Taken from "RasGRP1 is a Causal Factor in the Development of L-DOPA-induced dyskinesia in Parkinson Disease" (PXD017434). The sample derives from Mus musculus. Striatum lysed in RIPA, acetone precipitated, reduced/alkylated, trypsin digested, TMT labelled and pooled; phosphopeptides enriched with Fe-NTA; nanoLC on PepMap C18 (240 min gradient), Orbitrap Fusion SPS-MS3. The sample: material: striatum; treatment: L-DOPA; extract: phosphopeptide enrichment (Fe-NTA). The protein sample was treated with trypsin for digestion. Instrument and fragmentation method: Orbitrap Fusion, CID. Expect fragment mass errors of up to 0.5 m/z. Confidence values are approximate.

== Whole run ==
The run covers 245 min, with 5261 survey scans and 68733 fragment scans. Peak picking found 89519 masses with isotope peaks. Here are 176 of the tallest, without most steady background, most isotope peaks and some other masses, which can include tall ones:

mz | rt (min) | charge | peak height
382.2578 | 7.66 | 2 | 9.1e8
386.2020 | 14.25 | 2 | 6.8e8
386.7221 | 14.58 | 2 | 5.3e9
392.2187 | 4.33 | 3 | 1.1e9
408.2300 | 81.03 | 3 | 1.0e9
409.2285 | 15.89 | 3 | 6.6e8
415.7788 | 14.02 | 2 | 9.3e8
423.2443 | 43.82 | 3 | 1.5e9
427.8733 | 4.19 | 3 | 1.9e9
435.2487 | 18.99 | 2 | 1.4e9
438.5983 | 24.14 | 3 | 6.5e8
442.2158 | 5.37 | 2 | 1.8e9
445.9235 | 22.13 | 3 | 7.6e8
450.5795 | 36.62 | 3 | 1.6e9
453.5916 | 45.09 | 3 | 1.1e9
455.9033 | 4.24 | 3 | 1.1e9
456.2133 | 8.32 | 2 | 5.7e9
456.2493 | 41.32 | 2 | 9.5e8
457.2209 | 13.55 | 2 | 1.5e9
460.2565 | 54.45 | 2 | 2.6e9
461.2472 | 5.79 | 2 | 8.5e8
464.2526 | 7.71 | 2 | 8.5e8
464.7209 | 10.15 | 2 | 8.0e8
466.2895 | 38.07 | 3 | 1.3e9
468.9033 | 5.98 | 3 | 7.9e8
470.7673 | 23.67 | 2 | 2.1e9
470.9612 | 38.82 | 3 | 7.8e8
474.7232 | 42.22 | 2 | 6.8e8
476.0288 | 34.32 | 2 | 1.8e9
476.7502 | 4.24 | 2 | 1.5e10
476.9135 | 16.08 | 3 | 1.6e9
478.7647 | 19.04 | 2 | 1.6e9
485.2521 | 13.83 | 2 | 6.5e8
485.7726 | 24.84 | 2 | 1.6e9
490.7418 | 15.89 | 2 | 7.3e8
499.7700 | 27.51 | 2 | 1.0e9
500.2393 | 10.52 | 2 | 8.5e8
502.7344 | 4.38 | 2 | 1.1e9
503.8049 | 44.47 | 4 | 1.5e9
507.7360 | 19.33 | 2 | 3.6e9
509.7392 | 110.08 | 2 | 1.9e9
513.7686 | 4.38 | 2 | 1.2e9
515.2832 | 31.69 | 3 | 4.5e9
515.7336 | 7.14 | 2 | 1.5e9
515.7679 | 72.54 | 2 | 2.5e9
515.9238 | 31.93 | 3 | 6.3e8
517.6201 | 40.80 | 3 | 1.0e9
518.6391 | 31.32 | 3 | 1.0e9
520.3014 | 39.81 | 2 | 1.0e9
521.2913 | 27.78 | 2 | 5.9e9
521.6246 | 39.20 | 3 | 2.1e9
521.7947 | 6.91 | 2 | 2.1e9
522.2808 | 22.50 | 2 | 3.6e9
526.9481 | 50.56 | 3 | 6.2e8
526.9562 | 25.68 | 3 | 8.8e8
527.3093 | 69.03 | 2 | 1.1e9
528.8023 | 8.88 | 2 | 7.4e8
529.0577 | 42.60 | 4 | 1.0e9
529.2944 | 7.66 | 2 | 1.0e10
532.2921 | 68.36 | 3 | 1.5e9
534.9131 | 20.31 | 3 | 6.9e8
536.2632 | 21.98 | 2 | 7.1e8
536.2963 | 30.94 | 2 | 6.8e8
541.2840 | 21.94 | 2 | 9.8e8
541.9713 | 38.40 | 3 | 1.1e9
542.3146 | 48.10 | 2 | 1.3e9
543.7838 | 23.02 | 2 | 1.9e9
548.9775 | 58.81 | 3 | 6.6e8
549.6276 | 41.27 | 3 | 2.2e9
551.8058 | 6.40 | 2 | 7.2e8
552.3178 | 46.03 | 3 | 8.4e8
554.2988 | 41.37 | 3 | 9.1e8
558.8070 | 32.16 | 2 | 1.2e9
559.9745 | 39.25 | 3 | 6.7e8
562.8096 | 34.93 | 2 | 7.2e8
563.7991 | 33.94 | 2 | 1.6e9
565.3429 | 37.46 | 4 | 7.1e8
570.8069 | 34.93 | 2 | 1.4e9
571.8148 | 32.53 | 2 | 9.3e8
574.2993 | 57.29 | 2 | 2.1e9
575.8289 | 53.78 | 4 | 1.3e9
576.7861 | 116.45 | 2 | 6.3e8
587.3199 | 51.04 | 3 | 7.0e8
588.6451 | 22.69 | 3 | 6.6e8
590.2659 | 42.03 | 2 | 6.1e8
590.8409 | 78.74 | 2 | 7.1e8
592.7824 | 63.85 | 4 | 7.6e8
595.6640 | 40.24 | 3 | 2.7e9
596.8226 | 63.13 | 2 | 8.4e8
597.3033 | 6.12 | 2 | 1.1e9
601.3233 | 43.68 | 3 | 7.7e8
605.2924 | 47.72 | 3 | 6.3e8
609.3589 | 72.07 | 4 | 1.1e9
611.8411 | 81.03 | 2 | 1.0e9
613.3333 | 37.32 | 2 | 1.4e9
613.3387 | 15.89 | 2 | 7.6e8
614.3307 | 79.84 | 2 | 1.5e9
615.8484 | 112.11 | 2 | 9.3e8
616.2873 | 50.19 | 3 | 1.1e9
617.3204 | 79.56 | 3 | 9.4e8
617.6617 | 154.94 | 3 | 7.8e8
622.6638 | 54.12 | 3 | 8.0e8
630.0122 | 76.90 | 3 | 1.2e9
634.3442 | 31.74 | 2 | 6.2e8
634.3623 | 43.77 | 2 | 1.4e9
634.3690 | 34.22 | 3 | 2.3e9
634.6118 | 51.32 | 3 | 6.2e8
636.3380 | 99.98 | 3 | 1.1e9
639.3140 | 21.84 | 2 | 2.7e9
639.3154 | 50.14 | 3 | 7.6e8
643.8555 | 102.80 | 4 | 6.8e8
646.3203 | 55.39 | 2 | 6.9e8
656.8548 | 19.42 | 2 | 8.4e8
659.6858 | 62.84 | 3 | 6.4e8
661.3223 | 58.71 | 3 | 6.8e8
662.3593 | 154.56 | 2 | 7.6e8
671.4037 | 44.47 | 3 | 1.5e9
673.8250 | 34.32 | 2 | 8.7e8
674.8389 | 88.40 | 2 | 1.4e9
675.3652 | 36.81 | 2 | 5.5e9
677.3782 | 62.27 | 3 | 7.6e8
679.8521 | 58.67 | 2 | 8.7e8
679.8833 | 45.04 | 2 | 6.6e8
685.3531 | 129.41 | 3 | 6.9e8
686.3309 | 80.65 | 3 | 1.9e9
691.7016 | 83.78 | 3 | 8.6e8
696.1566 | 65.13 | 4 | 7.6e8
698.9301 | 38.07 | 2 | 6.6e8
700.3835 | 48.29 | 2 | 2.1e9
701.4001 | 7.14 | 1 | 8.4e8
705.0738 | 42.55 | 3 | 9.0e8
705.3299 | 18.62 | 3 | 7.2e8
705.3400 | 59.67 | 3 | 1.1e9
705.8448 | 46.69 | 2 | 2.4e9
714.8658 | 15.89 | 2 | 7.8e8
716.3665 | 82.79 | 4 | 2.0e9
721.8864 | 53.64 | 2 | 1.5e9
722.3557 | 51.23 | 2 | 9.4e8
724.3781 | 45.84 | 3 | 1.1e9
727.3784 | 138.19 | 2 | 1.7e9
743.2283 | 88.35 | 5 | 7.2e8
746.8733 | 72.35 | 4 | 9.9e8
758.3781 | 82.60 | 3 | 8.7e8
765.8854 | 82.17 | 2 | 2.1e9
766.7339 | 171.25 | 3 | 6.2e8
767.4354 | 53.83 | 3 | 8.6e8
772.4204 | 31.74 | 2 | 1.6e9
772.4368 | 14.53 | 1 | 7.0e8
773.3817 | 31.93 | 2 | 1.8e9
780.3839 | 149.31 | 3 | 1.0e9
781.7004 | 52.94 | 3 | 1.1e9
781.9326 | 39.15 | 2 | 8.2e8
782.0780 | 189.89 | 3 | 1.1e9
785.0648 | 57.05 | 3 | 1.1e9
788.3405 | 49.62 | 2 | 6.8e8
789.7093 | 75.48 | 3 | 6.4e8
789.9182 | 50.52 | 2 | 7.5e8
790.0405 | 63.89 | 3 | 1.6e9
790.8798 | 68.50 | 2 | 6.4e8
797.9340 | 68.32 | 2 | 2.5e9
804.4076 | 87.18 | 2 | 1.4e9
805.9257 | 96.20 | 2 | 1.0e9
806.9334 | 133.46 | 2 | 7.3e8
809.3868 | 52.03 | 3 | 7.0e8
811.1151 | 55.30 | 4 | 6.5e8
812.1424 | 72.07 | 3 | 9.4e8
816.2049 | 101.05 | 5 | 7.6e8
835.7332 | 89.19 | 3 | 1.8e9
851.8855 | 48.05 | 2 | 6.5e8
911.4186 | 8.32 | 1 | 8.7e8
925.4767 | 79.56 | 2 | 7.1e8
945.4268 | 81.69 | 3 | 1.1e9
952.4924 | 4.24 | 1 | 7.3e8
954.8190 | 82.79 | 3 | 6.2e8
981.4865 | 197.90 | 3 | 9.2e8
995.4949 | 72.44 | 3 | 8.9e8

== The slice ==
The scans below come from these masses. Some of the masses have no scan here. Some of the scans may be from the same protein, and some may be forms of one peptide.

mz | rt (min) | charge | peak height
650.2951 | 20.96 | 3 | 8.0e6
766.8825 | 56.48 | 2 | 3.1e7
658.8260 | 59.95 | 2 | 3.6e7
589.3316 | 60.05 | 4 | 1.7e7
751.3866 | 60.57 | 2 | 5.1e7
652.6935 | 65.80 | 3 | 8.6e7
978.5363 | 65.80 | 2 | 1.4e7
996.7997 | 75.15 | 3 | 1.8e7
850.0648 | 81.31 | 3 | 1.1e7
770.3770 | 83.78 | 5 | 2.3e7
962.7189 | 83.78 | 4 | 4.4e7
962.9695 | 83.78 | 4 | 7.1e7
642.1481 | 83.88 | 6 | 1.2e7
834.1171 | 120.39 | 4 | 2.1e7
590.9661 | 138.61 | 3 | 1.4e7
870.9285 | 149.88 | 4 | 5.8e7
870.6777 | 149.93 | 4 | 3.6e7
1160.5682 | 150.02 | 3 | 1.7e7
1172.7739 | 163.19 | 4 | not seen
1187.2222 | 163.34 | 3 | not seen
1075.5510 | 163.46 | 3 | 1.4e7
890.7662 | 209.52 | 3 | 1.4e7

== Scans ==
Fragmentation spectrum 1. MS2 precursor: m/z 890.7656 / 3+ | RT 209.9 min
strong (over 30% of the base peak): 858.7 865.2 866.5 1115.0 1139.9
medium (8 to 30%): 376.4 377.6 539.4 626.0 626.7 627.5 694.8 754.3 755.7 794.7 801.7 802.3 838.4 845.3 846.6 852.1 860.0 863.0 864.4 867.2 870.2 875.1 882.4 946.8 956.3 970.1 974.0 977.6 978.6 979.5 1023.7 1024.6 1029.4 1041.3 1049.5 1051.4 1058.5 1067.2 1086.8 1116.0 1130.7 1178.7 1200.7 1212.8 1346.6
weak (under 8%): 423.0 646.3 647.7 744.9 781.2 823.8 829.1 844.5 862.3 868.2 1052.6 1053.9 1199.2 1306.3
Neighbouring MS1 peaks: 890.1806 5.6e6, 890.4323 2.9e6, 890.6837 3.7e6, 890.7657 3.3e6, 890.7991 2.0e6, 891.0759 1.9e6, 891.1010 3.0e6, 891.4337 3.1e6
Shortlist: no peptide assigned

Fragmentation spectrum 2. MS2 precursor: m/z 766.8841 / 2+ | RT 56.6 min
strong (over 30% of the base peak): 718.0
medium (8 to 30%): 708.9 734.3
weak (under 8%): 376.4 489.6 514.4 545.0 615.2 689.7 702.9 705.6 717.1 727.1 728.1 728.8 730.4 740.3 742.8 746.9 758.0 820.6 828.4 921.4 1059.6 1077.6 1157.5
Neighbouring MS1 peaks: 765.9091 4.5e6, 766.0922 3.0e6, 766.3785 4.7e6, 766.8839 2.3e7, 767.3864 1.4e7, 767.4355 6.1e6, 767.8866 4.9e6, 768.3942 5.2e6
Shortlist:
1. [TMT6plex]-QSS[Phospho]TDSELK[TMT6plex]	55%
2. [TMT6plex]-QS[Phospho]STDSELK[TMT6plex]	40%
Source protein: R3H domain-containing protein 2 (R3hdm2, Q80TM6)
Fragment ions for the leading candidate:
y1+ 376.4
b3-H3PO4+ 514.4
y4+ 705.6
precursor-H3PO4++ 718.0
b5-H3PO4+ 730.4
precursor-H2O++ 758.0
b5+ 828.4
b8-H3PO4+ 1059.6
y8-H3PO4+ 1077.6

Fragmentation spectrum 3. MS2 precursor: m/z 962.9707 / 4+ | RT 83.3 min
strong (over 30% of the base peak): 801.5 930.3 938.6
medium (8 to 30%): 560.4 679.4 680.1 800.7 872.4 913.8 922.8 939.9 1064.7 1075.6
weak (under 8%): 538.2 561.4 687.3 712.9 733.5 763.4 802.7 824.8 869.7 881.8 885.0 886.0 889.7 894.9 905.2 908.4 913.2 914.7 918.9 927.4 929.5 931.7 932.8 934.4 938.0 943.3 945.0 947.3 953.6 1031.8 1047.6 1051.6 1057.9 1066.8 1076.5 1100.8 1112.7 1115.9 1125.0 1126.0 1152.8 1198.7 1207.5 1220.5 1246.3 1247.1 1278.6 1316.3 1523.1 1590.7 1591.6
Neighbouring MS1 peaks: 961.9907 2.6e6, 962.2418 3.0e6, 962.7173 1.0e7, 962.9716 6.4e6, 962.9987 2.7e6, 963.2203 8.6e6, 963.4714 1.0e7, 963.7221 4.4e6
Shortlist:
1. [TMT6plex]-ASAPRPPPAPADGADPAPVEESEARPDGEGS[Phospho]PSK[TMT6plex] as its M+1 isotope	85%
2. something unlisted	15%
Source protein: Breakpoint cluster region protein (Bcr, Q6PAJ1)
Fragment ions:
y3+ 560.4
y3+ isotope 561.4
b12++ 679.4
b15++ 800.7
y7-H3PO4+ 872.4
b17++ 885.0
precursor-H3PO4++++ 938.6
b20++ 1047.6
y19-H3PO4++ 1075.6

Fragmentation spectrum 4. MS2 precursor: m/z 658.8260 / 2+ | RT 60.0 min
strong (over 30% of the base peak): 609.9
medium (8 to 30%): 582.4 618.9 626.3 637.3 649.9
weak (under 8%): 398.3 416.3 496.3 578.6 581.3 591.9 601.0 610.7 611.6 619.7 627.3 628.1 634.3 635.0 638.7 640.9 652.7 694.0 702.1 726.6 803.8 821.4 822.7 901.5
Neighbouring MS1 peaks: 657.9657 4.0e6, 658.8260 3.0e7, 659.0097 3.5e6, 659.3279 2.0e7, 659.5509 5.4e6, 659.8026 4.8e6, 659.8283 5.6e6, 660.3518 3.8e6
Shortlist:
1. [TMT6plex]-VS[Phospho]PSPTTYR	50%
2. [TMT6plex]-VSPS[Phospho]PTTYR	35%
Source protein: Breakpoint cluster region protein (Bcr, Q6PAJ1)
Fragment ions for the leading candidate:
b2-H3PO4+ 398.3
b4-H3PO4+ 582.4
precursor-H3PO4++ 609.9
y5+ 637.3
precursor-H2O++ 649.9
y7+ 821.4

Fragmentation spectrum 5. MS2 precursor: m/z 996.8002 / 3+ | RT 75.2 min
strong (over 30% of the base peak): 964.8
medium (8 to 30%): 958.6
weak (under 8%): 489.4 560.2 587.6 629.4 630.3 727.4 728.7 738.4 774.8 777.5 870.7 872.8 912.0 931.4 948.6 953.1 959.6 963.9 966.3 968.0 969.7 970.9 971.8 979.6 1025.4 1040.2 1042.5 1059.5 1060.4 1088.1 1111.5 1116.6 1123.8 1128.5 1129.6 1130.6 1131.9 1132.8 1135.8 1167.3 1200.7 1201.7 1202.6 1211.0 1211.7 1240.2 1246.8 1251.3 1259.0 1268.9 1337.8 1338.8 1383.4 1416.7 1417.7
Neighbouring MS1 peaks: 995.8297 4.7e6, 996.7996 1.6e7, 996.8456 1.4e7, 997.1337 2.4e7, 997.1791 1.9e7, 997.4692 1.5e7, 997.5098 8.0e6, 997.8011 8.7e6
Shortlist:
1. [TMT6plex]-QSSDS[Phospho]ELMAQQHHAASTGLASAAGPAR	40%
2. [TMT6plex]-QS[Phospho]SDSELMAQQHHAASTGLASAAGPAR	25%
3. [TMT6plex]-QSS[Phospho]DSELMAQQHHAASTGLASAAGPAR	20%
Source protein: SH3 and multiple ankyrin repeat domains protein 3 (Shank3, Q4ACU6)
Fragment ions for the leading candidate:
b4-NH3+ 630.3
b7-H3PO4+ or y20-NH3++ 958.6
b15++ 966.3
b20-H3PO4++ 1131.9

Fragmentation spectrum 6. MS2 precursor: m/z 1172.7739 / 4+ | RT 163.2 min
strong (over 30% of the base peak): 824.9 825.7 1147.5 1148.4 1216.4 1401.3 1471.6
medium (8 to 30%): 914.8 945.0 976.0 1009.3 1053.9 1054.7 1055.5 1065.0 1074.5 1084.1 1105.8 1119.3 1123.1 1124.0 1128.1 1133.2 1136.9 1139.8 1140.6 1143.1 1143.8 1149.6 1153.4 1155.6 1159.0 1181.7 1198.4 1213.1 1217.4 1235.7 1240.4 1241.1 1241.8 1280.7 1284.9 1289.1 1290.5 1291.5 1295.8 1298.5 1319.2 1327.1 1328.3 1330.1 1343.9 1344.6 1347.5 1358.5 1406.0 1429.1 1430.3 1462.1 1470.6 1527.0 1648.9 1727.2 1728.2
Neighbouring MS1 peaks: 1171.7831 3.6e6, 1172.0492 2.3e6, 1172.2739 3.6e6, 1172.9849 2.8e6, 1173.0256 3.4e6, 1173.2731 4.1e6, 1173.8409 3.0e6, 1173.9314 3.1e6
Shortlist:
1. [TMT6plex]-K[TMT6plex]TGQIWPSDGDSTFQGEADSSFGT[Phospho]PPGYGC[Carbamidomethyl]AADQAEEQR as its M+2 isotope	30%
2. something unlisted	70%
Source protein: Breakpoint cluster region protein (Bcr, Q6PAJ1), if the peptide is right
Fragment ions:
y15++ 824.9
y23-H3PO4++ 1213.1
y11-H2O+ 1216.4
y11-H2O+ isotope 1217.4
b19++ 1240.4
y24-H3PO4++ or a7+ 1241.8
y24++ 1290.5
b21++ 1327.1
b9+ 1471.6
y15+ 1648.9

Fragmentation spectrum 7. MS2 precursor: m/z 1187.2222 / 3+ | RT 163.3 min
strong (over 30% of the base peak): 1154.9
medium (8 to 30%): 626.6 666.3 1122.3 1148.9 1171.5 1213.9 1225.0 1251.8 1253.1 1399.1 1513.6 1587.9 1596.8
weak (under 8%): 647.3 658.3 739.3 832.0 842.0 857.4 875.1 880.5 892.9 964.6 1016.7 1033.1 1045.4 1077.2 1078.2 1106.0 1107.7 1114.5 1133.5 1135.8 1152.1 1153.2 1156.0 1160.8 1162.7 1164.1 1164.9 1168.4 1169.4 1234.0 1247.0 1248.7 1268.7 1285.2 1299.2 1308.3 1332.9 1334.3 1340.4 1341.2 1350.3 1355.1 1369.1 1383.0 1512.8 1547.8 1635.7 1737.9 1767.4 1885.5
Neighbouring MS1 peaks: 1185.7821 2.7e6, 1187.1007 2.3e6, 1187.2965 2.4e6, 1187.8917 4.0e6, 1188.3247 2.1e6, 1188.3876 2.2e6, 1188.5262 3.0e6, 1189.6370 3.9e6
Shortlist:
1. [TMT6plex]-LGAEEERPGT[Phospho]PELAPAPMQAAAVAEPMPS[Phospho]PR	90%
Source protein: SH3 and multiple ankyrin repeat domains protein 3 (Shank3, Q4ACU6)
Fragment ions:
b10-H3PO4++ 626.6
y6-H3PO4+ 666.3
b12-H3PO4++ 739.3
y9-H2O+ 1045.4
y21++ 1106.0
y11-H3PO4+ 1107.7
precursor-H3PO4+++ 1154.9
b21-H3PO4++ 1164.9
b21++ 1213.9
y23++ 1225.0
b10-H3PO4+ 1251.8
b24-H3PO4++ 1285.2
b24++ 1334.3
b25++ 1399.1

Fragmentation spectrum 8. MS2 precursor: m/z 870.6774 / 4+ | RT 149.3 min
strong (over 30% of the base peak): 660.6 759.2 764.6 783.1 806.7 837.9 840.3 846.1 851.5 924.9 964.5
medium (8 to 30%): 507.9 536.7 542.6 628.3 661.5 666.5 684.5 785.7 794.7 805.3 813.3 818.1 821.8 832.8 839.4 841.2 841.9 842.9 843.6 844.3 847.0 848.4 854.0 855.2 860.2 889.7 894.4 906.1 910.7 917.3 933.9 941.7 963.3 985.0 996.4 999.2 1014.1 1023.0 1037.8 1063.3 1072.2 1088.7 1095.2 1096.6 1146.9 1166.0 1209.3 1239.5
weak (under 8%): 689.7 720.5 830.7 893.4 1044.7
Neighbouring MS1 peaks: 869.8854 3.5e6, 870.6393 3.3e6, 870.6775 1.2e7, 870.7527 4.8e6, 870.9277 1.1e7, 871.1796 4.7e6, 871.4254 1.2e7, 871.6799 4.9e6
Shortlist:
1. [TMT6plex]-LGAEEERPGTPELAPAPMQAAAVAEPMPS[Phospho]PR	90%
Source protein: SH3 and multiple ankyrin repeat domains protein 3 (Shank3, Q4ACU6)
Fragment ions:
b7++ 507.9
y6-H3PO4+ 666.5
y6+ 764.6
b13++ 805.3
a6+ 830.7
precursor-H3PO4++++ 846.1
y7+ 893.4
b16++ 924.9
y8+ 964.5
b22++ 1209.3

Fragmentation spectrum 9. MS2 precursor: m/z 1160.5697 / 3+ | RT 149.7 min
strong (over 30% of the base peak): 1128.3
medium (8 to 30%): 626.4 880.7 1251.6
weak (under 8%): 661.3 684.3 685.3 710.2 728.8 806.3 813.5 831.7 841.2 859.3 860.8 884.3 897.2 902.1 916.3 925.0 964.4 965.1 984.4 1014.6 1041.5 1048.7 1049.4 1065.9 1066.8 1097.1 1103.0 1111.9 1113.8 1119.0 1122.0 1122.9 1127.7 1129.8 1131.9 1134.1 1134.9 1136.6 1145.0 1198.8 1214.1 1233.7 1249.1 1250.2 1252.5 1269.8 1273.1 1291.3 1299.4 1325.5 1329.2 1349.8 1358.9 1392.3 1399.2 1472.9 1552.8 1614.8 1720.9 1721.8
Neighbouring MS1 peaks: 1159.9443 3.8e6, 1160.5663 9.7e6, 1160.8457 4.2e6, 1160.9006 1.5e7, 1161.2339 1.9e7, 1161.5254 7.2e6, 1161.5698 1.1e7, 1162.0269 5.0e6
Shortlist:
1. [TMT6plex]-LGAEEERPGT[Phospho]PELAPAPMQAAAVAEPMPSPR	90%
Source protein: SH3 and multiple ankyrin repeat domains protein 3 (Shank3, Q4ACU6)
Fragment ions:
b10-H3PO4++ 626.4
y6+ 684.3
y6+ isotope 685.3
y7+ 813.5
b14-H3PO4++ 831.7
b14++ 880.7
b7+ 1014.6
precursor-H3PO4+++ 1128.3
y24++ 1233.7
b10-H3PO4+ 1251.6
b10-H3PO4+ isotope 1252.5
y15+ 1552.8
y17+ 1720.9
y17+ isotope 1721.8

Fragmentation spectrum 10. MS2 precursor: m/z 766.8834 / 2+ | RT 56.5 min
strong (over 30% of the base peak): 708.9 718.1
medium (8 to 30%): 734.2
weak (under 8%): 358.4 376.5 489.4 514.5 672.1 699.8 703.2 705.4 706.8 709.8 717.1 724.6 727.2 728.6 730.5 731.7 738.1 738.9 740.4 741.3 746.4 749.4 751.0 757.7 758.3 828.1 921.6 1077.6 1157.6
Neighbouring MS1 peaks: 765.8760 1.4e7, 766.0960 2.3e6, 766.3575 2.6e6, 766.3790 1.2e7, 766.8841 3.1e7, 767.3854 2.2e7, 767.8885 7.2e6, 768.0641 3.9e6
Shortlist:
1. [TMT6plex]-QSS[Phospho]TDSELK[TMT6plex]	55%
2. [TMT6plex]-QS[Phospho]STDSELK[TMT6plex]	40%
Source protein: R3H domain-containing protein 2 (R3hdm2, Q80TM6)
Fragment ions for the leading candidate:
y2+ 489.4
b3-H3PO4+ 514.5
y4+ 705.4
precursor-H3PO4++ 718.1
b5-H3PO4+ 730.5
y6+ 921.6
y8-H3PO4+ 1077.6

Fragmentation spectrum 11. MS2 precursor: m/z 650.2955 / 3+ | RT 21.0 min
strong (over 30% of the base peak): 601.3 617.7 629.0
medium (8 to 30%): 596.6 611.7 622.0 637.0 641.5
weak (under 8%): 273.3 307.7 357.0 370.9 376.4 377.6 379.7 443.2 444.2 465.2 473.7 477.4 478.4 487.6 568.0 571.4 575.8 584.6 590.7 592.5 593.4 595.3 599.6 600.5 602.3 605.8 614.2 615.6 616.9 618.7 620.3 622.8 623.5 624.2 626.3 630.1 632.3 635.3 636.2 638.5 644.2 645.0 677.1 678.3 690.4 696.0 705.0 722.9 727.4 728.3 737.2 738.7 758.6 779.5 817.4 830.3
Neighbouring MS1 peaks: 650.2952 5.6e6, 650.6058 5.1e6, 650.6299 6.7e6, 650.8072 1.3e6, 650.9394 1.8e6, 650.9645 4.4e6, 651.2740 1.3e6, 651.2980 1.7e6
Shortlist:
1. [TMT6plex]-S[Phospho]GSGEM[Oxidation]TSEGSHTK[TMT6plex]	50%
2. [TMT6plex]-SGS[Phospho]GEM[Oxidation]TSEGSHTK[TMT6plex]	50%
Source protein: Bridge-like lipid transfer protein family member 3B (Bltp3b, A2RSJ4)
Fragment ions for the leading candidate:
y1+ 376.4
b3-H3PO4+ 443.2
y2+ 477.4
y2+ isotope 478.4
b9++ 596.6
y9++ 611.7
y3+ 614.2
precursor-H3PO4+++ 617.7
y11++ 705.0
b5+ 727.4

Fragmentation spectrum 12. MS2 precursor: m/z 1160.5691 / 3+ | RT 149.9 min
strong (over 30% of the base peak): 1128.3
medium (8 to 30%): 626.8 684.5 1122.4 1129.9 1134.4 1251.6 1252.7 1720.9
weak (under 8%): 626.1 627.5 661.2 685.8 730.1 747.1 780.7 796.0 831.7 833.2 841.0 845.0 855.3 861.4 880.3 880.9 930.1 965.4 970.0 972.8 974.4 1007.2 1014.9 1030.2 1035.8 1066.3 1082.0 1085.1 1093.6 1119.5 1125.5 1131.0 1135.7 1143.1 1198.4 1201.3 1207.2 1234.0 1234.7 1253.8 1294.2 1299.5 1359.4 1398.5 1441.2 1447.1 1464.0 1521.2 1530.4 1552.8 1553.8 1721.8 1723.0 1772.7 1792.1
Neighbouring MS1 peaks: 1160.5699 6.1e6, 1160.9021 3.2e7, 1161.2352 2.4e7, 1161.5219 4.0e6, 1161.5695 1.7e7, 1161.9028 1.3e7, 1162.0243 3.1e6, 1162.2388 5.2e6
Same precursor as scan 9 and at about the same time. Shared peaks include scan 9's y6+, y15+ and y17+.
Shortlist:
1. [TMT6plex]-LGAEEERPGT[Phospho]PELAPAPMQAAAVAEPMPSPR	90%
Source protein: SH3 and multiple ankyrin repeat domains protein 3 (Shank3, Q4ACU6)
Fragment ions:
b10-H3PO4++ 626.8
y6+ 684.5
b13-H3PO4++ 796.0
b14-H3PO4++ 831.7
y21++ 1066.3
y11+ 1125.5
precursor-H3PO4+++ 1128.3
b10-H3PO4+ 1251.6
b10-H3PO4+ isotope 1252.7
b26-H3PO4++ 1398.5
b27-H3PO4++ 1464.0
y15+ 1552.8
y15+ isotope 1553.8
y17+ 1720.9
y17+ isotope 1721.8
y18+ 1792.1

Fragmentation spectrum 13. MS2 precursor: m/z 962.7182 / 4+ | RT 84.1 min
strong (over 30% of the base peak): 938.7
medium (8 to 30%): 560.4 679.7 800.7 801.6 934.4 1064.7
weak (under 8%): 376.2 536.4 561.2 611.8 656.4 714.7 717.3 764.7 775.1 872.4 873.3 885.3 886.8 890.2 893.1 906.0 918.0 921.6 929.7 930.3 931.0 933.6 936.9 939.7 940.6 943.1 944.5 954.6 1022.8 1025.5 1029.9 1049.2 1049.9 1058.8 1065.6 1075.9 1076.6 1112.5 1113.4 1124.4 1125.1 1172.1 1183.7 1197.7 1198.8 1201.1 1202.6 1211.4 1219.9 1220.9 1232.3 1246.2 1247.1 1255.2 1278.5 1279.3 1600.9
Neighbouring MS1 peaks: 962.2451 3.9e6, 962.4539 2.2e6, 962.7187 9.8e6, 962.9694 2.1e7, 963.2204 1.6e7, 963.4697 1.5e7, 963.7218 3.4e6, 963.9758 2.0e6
Shortlist:
1. [TMT6plex]-ASAPRPPPAPADGADPAPVEESEARPDGEGS[Phospho]PSK[TMT6plex]	85%
2. something unlisted	15%
Source protein: Breakpoint cluster region protein (Bcr, Q6PAJ1)
Fragment ions:
y1+ 376.2
y3+ 560.4
y3+ isotope 561.2
y11-H3PO4++ 656.4
b12++ 679.7
b15++ 800.7
y7-H3PO4+ 872.4
y7-H3PO4+ isotope 873.3
precursor-H3PO4++++ 938.7
y22++ 1246.2

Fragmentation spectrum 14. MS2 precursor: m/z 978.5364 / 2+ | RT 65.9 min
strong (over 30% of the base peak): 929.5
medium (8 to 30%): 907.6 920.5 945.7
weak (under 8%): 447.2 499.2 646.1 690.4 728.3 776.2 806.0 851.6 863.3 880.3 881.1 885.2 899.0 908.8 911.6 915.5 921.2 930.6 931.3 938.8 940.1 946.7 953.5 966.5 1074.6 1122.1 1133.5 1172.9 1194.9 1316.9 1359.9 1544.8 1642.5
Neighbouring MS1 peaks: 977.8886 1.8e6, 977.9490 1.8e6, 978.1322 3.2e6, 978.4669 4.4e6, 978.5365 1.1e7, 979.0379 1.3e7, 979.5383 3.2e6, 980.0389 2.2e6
Shortlist:
1. [TMT6plex]-VTS[Phospho]PEK[TMT6plex]AEEAK[TMT6plex]	90%
2. [TMT6plex]-VT[Phospho]SPEK[TMT6plex]AEEAK[TMT6plex]	5%
Source protein: cAMP-regulated phosphoprotein 19 (Arpp19, P56212)
Fragment ions for the leading candidate:
y2+ 447.2
b3-H3PO4+ 499.2
precursor-H3PO4++ 929.5
y8+ 1359.9

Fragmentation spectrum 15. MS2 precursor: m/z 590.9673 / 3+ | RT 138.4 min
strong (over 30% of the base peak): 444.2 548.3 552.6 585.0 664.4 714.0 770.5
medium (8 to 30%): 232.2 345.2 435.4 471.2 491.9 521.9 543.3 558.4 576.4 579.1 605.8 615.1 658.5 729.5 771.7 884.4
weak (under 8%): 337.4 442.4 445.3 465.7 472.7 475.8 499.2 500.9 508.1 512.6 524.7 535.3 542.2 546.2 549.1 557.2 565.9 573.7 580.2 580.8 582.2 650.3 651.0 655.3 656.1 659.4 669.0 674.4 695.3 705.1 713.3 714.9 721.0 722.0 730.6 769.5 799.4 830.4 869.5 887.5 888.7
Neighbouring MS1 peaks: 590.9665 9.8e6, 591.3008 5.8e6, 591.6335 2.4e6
Shortlist:
1. [TMT6plex]-SAS[Phospho]TDLGTADVVLGR	50%
2. [TMT6plex]-S[Phospho]ASTDLGTADVVLGR	25%
3. [TMT6plex]-SAST[Phospho]DLGTADVVLGR	20%
Source protein: R3H domain-containing protein 2 (R3hdm2, Q80TM6)
Fragment ions for the leading candidate:
y2+ 232.2
y3+ 345.2
y9-H2O++ 435.4
y4+ or y9++ 444.2
b7++ 471.2
y10-H2O++ 491.9
y10++ 500.9
b8++ 521.9
y5+ 543.3
b9-H2O++ 548.3
b9++ 557.2
b10-H3PO4++ 565.9
precursor-H2O+++ 585.0
b10-H2O++ 605.8
b10++ 615.1
y6+ 658.5
y6+ isotope 659.4
b11++ 664.4
b12++ 714.0
y7+ 729.5
y7+ isotope 730.6
b13++ 770.5
b6+ 884.4
y9+ 887.5
y9+ isotope 888.7

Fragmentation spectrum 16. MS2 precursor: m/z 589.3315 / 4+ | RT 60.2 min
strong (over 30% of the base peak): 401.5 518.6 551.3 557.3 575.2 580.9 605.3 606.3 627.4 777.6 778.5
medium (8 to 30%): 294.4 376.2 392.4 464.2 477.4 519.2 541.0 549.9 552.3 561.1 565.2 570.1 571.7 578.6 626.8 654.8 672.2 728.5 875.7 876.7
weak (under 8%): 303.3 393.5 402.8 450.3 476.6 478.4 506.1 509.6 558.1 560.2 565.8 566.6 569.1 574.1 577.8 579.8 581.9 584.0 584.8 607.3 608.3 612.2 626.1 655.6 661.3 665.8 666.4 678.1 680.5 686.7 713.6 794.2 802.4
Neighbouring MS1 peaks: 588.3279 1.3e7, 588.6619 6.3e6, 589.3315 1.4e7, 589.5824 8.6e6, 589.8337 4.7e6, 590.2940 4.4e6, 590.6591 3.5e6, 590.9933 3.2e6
Shortlist: no peptide assigned

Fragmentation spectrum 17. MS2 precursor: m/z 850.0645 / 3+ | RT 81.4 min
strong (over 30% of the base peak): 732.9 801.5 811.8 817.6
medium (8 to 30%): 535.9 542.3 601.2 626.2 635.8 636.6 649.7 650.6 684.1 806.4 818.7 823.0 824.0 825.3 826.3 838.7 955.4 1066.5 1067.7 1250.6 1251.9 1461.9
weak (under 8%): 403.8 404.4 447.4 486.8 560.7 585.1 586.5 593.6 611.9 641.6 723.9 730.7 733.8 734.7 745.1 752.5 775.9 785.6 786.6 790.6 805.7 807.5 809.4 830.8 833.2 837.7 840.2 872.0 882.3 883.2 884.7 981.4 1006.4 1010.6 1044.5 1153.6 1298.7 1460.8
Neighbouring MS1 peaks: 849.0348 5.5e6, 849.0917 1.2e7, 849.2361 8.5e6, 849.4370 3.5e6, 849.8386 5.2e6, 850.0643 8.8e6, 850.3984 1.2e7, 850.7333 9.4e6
Shortlist:
1. [TMT6plex]-SRS[Phospho]PS[Phospho]PSPLPSPSPGSGPSAGPR	80%
2. [TMT6plex]-S[Phospho]RSPS[Phospho]PSPLPSPSPGSGPSAGPR	10%
Source protein: SH3 and multiple ankyrin repeat domains protein 3 (Shank3, Q4ACU6)
Fragment ions for the leading candidate:
b5-H3PO4++ 403.8
b3-H3PO4+ 542.3
b9-H3PO4++ 601.2
y14++ 626.2
b9++ or b10-H3PO4++ 649.7
b11-H2O++ 732.9
b12++ 790.6
b5-H3PO4+ 806.4
b5-H3PO4+ isotope 807.5
precursor-H3PO4+++ 817.6
y18++ 823.0
b13-H2O++ or b13-NH3++ 825.3
y20++ 955.4
y12+ 1066.5
y22-H3PO4++ 1067.7
y13+ 1153.6
y14+ 1250.6
b9+ 1298.7
y16+ 1460.8

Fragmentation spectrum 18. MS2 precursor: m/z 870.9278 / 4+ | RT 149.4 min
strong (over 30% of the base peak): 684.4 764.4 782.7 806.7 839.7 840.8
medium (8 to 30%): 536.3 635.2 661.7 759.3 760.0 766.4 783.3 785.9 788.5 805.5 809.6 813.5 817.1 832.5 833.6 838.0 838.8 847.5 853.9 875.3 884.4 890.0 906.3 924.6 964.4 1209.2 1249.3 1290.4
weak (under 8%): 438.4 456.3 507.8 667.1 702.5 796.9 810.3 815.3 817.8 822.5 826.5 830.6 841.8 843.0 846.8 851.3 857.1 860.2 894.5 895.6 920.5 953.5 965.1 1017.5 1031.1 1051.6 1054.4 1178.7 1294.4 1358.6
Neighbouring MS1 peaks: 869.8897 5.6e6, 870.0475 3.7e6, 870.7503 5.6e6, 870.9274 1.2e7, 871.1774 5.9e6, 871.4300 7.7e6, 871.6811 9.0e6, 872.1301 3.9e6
Shortlist:
1. [TMT6plex]-LGAEEERPGTPELAPAPMQAAAVAEPMPS[Phospho]PR as its M+1 isotope	90%
Source protein: SH3 and multiple ankyrin repeat domains protein 3 (Shank3, Q4ACU6)
Fragment ions:
y4-H3PO4+ 438.4
b7++ 507.8
y4+ 536.3
y6+ 764.4
y15++ 817.1
b16++ 924.6
y8+ 964.4
y12-H3PO4+ 1178.7
b22++ 1209.2
b24++ 1294.4

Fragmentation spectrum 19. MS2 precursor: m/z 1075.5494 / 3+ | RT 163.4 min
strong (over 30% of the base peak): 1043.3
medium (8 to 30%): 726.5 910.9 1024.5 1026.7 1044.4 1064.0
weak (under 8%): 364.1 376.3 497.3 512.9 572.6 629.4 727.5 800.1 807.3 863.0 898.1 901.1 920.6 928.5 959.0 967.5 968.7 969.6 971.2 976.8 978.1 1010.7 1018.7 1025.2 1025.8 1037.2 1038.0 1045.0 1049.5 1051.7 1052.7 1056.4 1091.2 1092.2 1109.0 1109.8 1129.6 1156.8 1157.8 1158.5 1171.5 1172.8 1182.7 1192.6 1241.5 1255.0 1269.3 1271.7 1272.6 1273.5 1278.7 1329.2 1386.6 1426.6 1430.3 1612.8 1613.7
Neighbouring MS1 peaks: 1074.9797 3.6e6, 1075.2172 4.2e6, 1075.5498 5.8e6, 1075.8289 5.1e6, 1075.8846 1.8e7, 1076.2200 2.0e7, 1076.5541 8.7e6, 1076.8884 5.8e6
Shortlist:
1. [TMT6plex]-GPRPGS[Phospho]LDYSSGEGLGLTFGGPSPGPVK[TMT6plex]	30%
2. [TMT6plex]-GPRPGSLDY[Phospho]SSGEGLGLTFGGPSPGPVK[TMT6plex]	25%
3. [TMT6plex]-GPRPGSLDYSS[Phospho]GEGLGLTFGGPSPGPVK[TMT6plex]	20%
4. [TMT6plex]-GPRPGSLDYS[Phospho]SGEGLGLTFGGPSPGPVK[TMT6plex]	20%
Source protein: SH3 and multiple ankyrin repeat domains protein 3 (Shank3, Q4ACU6)
Fragment ions for the leading candidate:
y1+ 376.3
y4+ 629.4
y5+ 726.5
y5+ isotope 727.5
b16++ 920.6
y8+ 967.5
y9+ 1024.5
precursor-H3PO4+++ 1043.3
b21-H3PO4++ 1109.0
b20++ 1129.6
y10+ 1171.5
y22++ 1182.7
y11+ 1272.6
y11+ isotope 1273.5
b11+ 1426.6

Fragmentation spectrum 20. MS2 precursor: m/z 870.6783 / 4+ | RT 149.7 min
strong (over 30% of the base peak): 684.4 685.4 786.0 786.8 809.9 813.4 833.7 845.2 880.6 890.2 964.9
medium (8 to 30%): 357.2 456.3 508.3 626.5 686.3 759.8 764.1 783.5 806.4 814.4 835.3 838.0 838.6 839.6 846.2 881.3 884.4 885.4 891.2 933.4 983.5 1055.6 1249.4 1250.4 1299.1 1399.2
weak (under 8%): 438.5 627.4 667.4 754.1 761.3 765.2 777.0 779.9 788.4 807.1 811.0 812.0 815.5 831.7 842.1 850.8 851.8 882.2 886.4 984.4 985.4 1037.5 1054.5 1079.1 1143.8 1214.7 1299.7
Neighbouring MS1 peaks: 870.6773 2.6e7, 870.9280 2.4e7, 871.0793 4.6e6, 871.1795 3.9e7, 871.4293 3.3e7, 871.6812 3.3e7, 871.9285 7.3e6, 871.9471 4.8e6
Shortlist:
1. [TMT6plex]-LGAEEERPGT[Phospho]PELAPAPMQAAAVAEPMPSPR	90%
Source protein: SH3 and multiple ankyrin repeat domains protein 3 (Shank3, Q4ACU6)
Fragment ions:
y4+ 456.3
b10-H3PO4++ 626.5
y6+ 684.4
y6+ isotope 685.4
y15++ 777.0
b12++ 788.4
y7+ 813.4
y7+ isotope 814.4
b14-H3PO4++ 831.7
b13++ 845.2
y8+ 884.4
b16++ 964.9
y9+ 983.5
y10-NH3+ 1037.5
y10+ 1054.5
b22++ 1249.4
b23++ 1299.1

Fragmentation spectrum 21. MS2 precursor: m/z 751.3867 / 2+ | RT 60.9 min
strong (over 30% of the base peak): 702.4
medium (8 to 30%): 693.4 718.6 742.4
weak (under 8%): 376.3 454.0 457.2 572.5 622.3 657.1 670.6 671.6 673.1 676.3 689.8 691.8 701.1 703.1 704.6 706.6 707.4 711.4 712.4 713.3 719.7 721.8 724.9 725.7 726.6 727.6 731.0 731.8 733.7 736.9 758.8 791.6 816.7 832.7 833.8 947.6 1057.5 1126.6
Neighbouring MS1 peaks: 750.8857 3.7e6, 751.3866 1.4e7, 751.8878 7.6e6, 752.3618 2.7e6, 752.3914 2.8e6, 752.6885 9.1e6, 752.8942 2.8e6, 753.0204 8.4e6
Shortlist:
1. [TMT6plex]-SAS[Phospho]DTNLQK[TMT6plex]	50%
2. [TMT6plex]-S[Phospho]ASDTNLQK[TMT6plex]	45%
Source protein: Bridge-like lipid transfer protein family member 3B (Bltp3b, A2RSJ4)
Fragment ions for the leading candidate:
y1+ 376.3
b4-H3PO4+ 572.5
b4+ 670.6
precursor-H3PO4++ 702.4
y4+ 731.8
precursor-H2O++ 742.4
y5+ 832.7
y5+ isotope 833.8
y6+ 947.6

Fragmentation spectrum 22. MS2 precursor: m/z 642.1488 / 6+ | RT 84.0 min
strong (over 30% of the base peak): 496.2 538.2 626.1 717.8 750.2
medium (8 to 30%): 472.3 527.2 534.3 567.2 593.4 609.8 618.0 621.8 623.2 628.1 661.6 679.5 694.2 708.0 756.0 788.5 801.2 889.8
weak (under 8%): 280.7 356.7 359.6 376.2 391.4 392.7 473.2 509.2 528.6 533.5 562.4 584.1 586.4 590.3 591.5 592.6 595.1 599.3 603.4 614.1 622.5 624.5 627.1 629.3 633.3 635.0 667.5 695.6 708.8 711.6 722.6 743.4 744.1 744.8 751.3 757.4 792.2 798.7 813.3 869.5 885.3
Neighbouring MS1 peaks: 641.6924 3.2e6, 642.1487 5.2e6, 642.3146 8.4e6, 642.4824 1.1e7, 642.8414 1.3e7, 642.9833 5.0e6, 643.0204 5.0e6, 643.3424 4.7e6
Same neutral mass as scan 13, at another charge and at about the same time. Shared peaks include that scan's b12++, b15++ and y1+.
Shortlist:
1. [TMT6plex]-ASAPRPPPAPADGADPAPVEESEARPDGEGS[Phospho]PSK[TMT6plex]	75%
2. [TMT6plex]-ASAPRPPPAPADGADPAPVEESEARPDGEGSPS[Phospho]K[TMT6plex]	20%
Source protein: Breakpoint cluster region protein (Bcr, Q6PAJ1)
Fragment ions for the leading candidate:
y1+ 376.2
b9++ or b4-H2O+ 538.2
b11++ 621.8
precursor-H3PO4^6 626.1
b12++ 679.5
y17+++ 694.2
b13++ 708.0
y18+++ 717.8
y19+++ 750.2
y20+++ 788.5
b15++ 801.2
b25+++ 889.8

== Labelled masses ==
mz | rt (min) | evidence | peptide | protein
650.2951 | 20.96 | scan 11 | [TMT6plex]-S[Phospho]GSGEM[Oxidation]TSEGSHTK[TMT6plex] (site uncertain) | Bltp3b
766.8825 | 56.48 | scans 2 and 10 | [TMT6plex]-QSS[Phospho]TDSELK[TMT6plex] (site uncertain) | R3hdm2
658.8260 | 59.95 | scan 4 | [TMT6plex]-VS[Phospho]PSPTTYR (site uncertain) | Bcr
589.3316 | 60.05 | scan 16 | unknown | -
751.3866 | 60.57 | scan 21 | [TMT6plex]-SAS[Phospho]DTNLQK[TMT6plex] (site uncertain) | Bltp3b
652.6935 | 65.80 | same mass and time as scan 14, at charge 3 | [TMT6plex]-VTS[Phospho]PEK[TMT6plex]AEEAK[TMT6plex] (site uncertain) | Arpp19
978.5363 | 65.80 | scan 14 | [TMT6plex]-VTS[Phospho]PEK[TMT6plex]AEEAK[TMT6plex] (site uncertain) | Arpp19
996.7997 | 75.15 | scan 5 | [TMT6plex]-QSSDS[Phospho]ELMAQQHHAASTGLASAAGPAR (site uncertain) | Shank3
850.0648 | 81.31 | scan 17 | [TMT6plex]-SRS[Phospho]PS[Phospho]PSPLPSPSPGSGPSAGPR (site uncertain) | Shank3
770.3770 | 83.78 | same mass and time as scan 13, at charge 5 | [TMT6plex]-ASAPRPPPAPADGADPAPVEESEARPDGEGS[Phospho]PSK[TMT6plex] | Bcr
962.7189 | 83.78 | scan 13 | [TMT6plex]-ASAPRPPPAPADGADPAPVEESEARPDGEGS[Phospho]PSK[TMT6plex] | Bcr
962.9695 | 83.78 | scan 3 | [TMT6plex]-ASAPRPPPAPADGADPAPVEESEARPDGEGS[Phospho]PSK[TMT6plex] as its M+1 isotope | Bcr
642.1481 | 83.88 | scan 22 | [TMT6plex]-ASAPRPPPAPADGADPAPVEESEARPDGEGS[Phospho]PSK[TMT6plex] (site uncertain) | Bcr
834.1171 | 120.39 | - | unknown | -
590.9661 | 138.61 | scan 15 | [TMT6plex]-SAS[Phospho]TDLGTADVVLGR (site uncertain) | R3hdm2
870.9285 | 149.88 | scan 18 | [TMT6plex]-LGAEEERPGTPELAPAPMQAAAVAEPMPS[Phospho]PR as its M+1 isotope | Shank3
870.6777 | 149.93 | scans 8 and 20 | [TMT6plex]-LGAEEERPGTPELAPAPMQAAAVAEPMPS[Phospho]PR | Shank3
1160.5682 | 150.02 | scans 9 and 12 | [TMT6plex]-LGAEEERPGT[Phospho]PELAPAPMQAAAVAEPMPSPR | Shank3
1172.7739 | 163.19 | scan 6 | [TMT6plex]-K[TMT6plex]TGQIWPSDGDSTFQGEADSSFGT[Phospho]PPGYGC[Carbamidomethyl]AADQAEEQR as its M+2 isotope (only a guess) | Bcr, if the peptide is right
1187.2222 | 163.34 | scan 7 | [TMT6plex]-LGAEEERPGT[Phospho]PELAPAPMQAAAVAEPMPS[Phospho]PR | Shank3
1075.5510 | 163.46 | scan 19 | [TMT6plex]-GPRPGS[Phospho]LDYSSGEGLGLTFGGPSPGPVK[TMT6plex] (site uncertain) | Shank3
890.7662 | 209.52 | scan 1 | unknown | -

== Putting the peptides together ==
- Scans 2, 10 and 15: 2 peptides of R3H domain-containing protein 2 (R3hdm2, Q80TM6). These scans cover residues 345-353 and 921-935 of its 1044 residues.
- Scans 3, 4, 13 and 22: 2 peptides of Breakpoint cluster region protein (Bcr, Q6PAJ1). These scans cover residues 92-125 and 355-363 of its 1270 residues. Scan 6 may belong here too.
- Scans 5, 7, 8, 9, 12, 17, 18, 19 and 20: 4 peptides of SH3 and multiple ankyrin repeat domains protein 3 (Shank3, Q4ACU6). These scans cover residues 990-1017, 1225-1255, 1436-1462 and 1634-1656 of its 1730 residues.
- Scans 11 and 21: 2 peptides of Bridge-like lipid transfer protein family member 3B (Bltp3b, A2RSJ4). These scans cover residues 950-958 and 986-999 of its 1457 residues.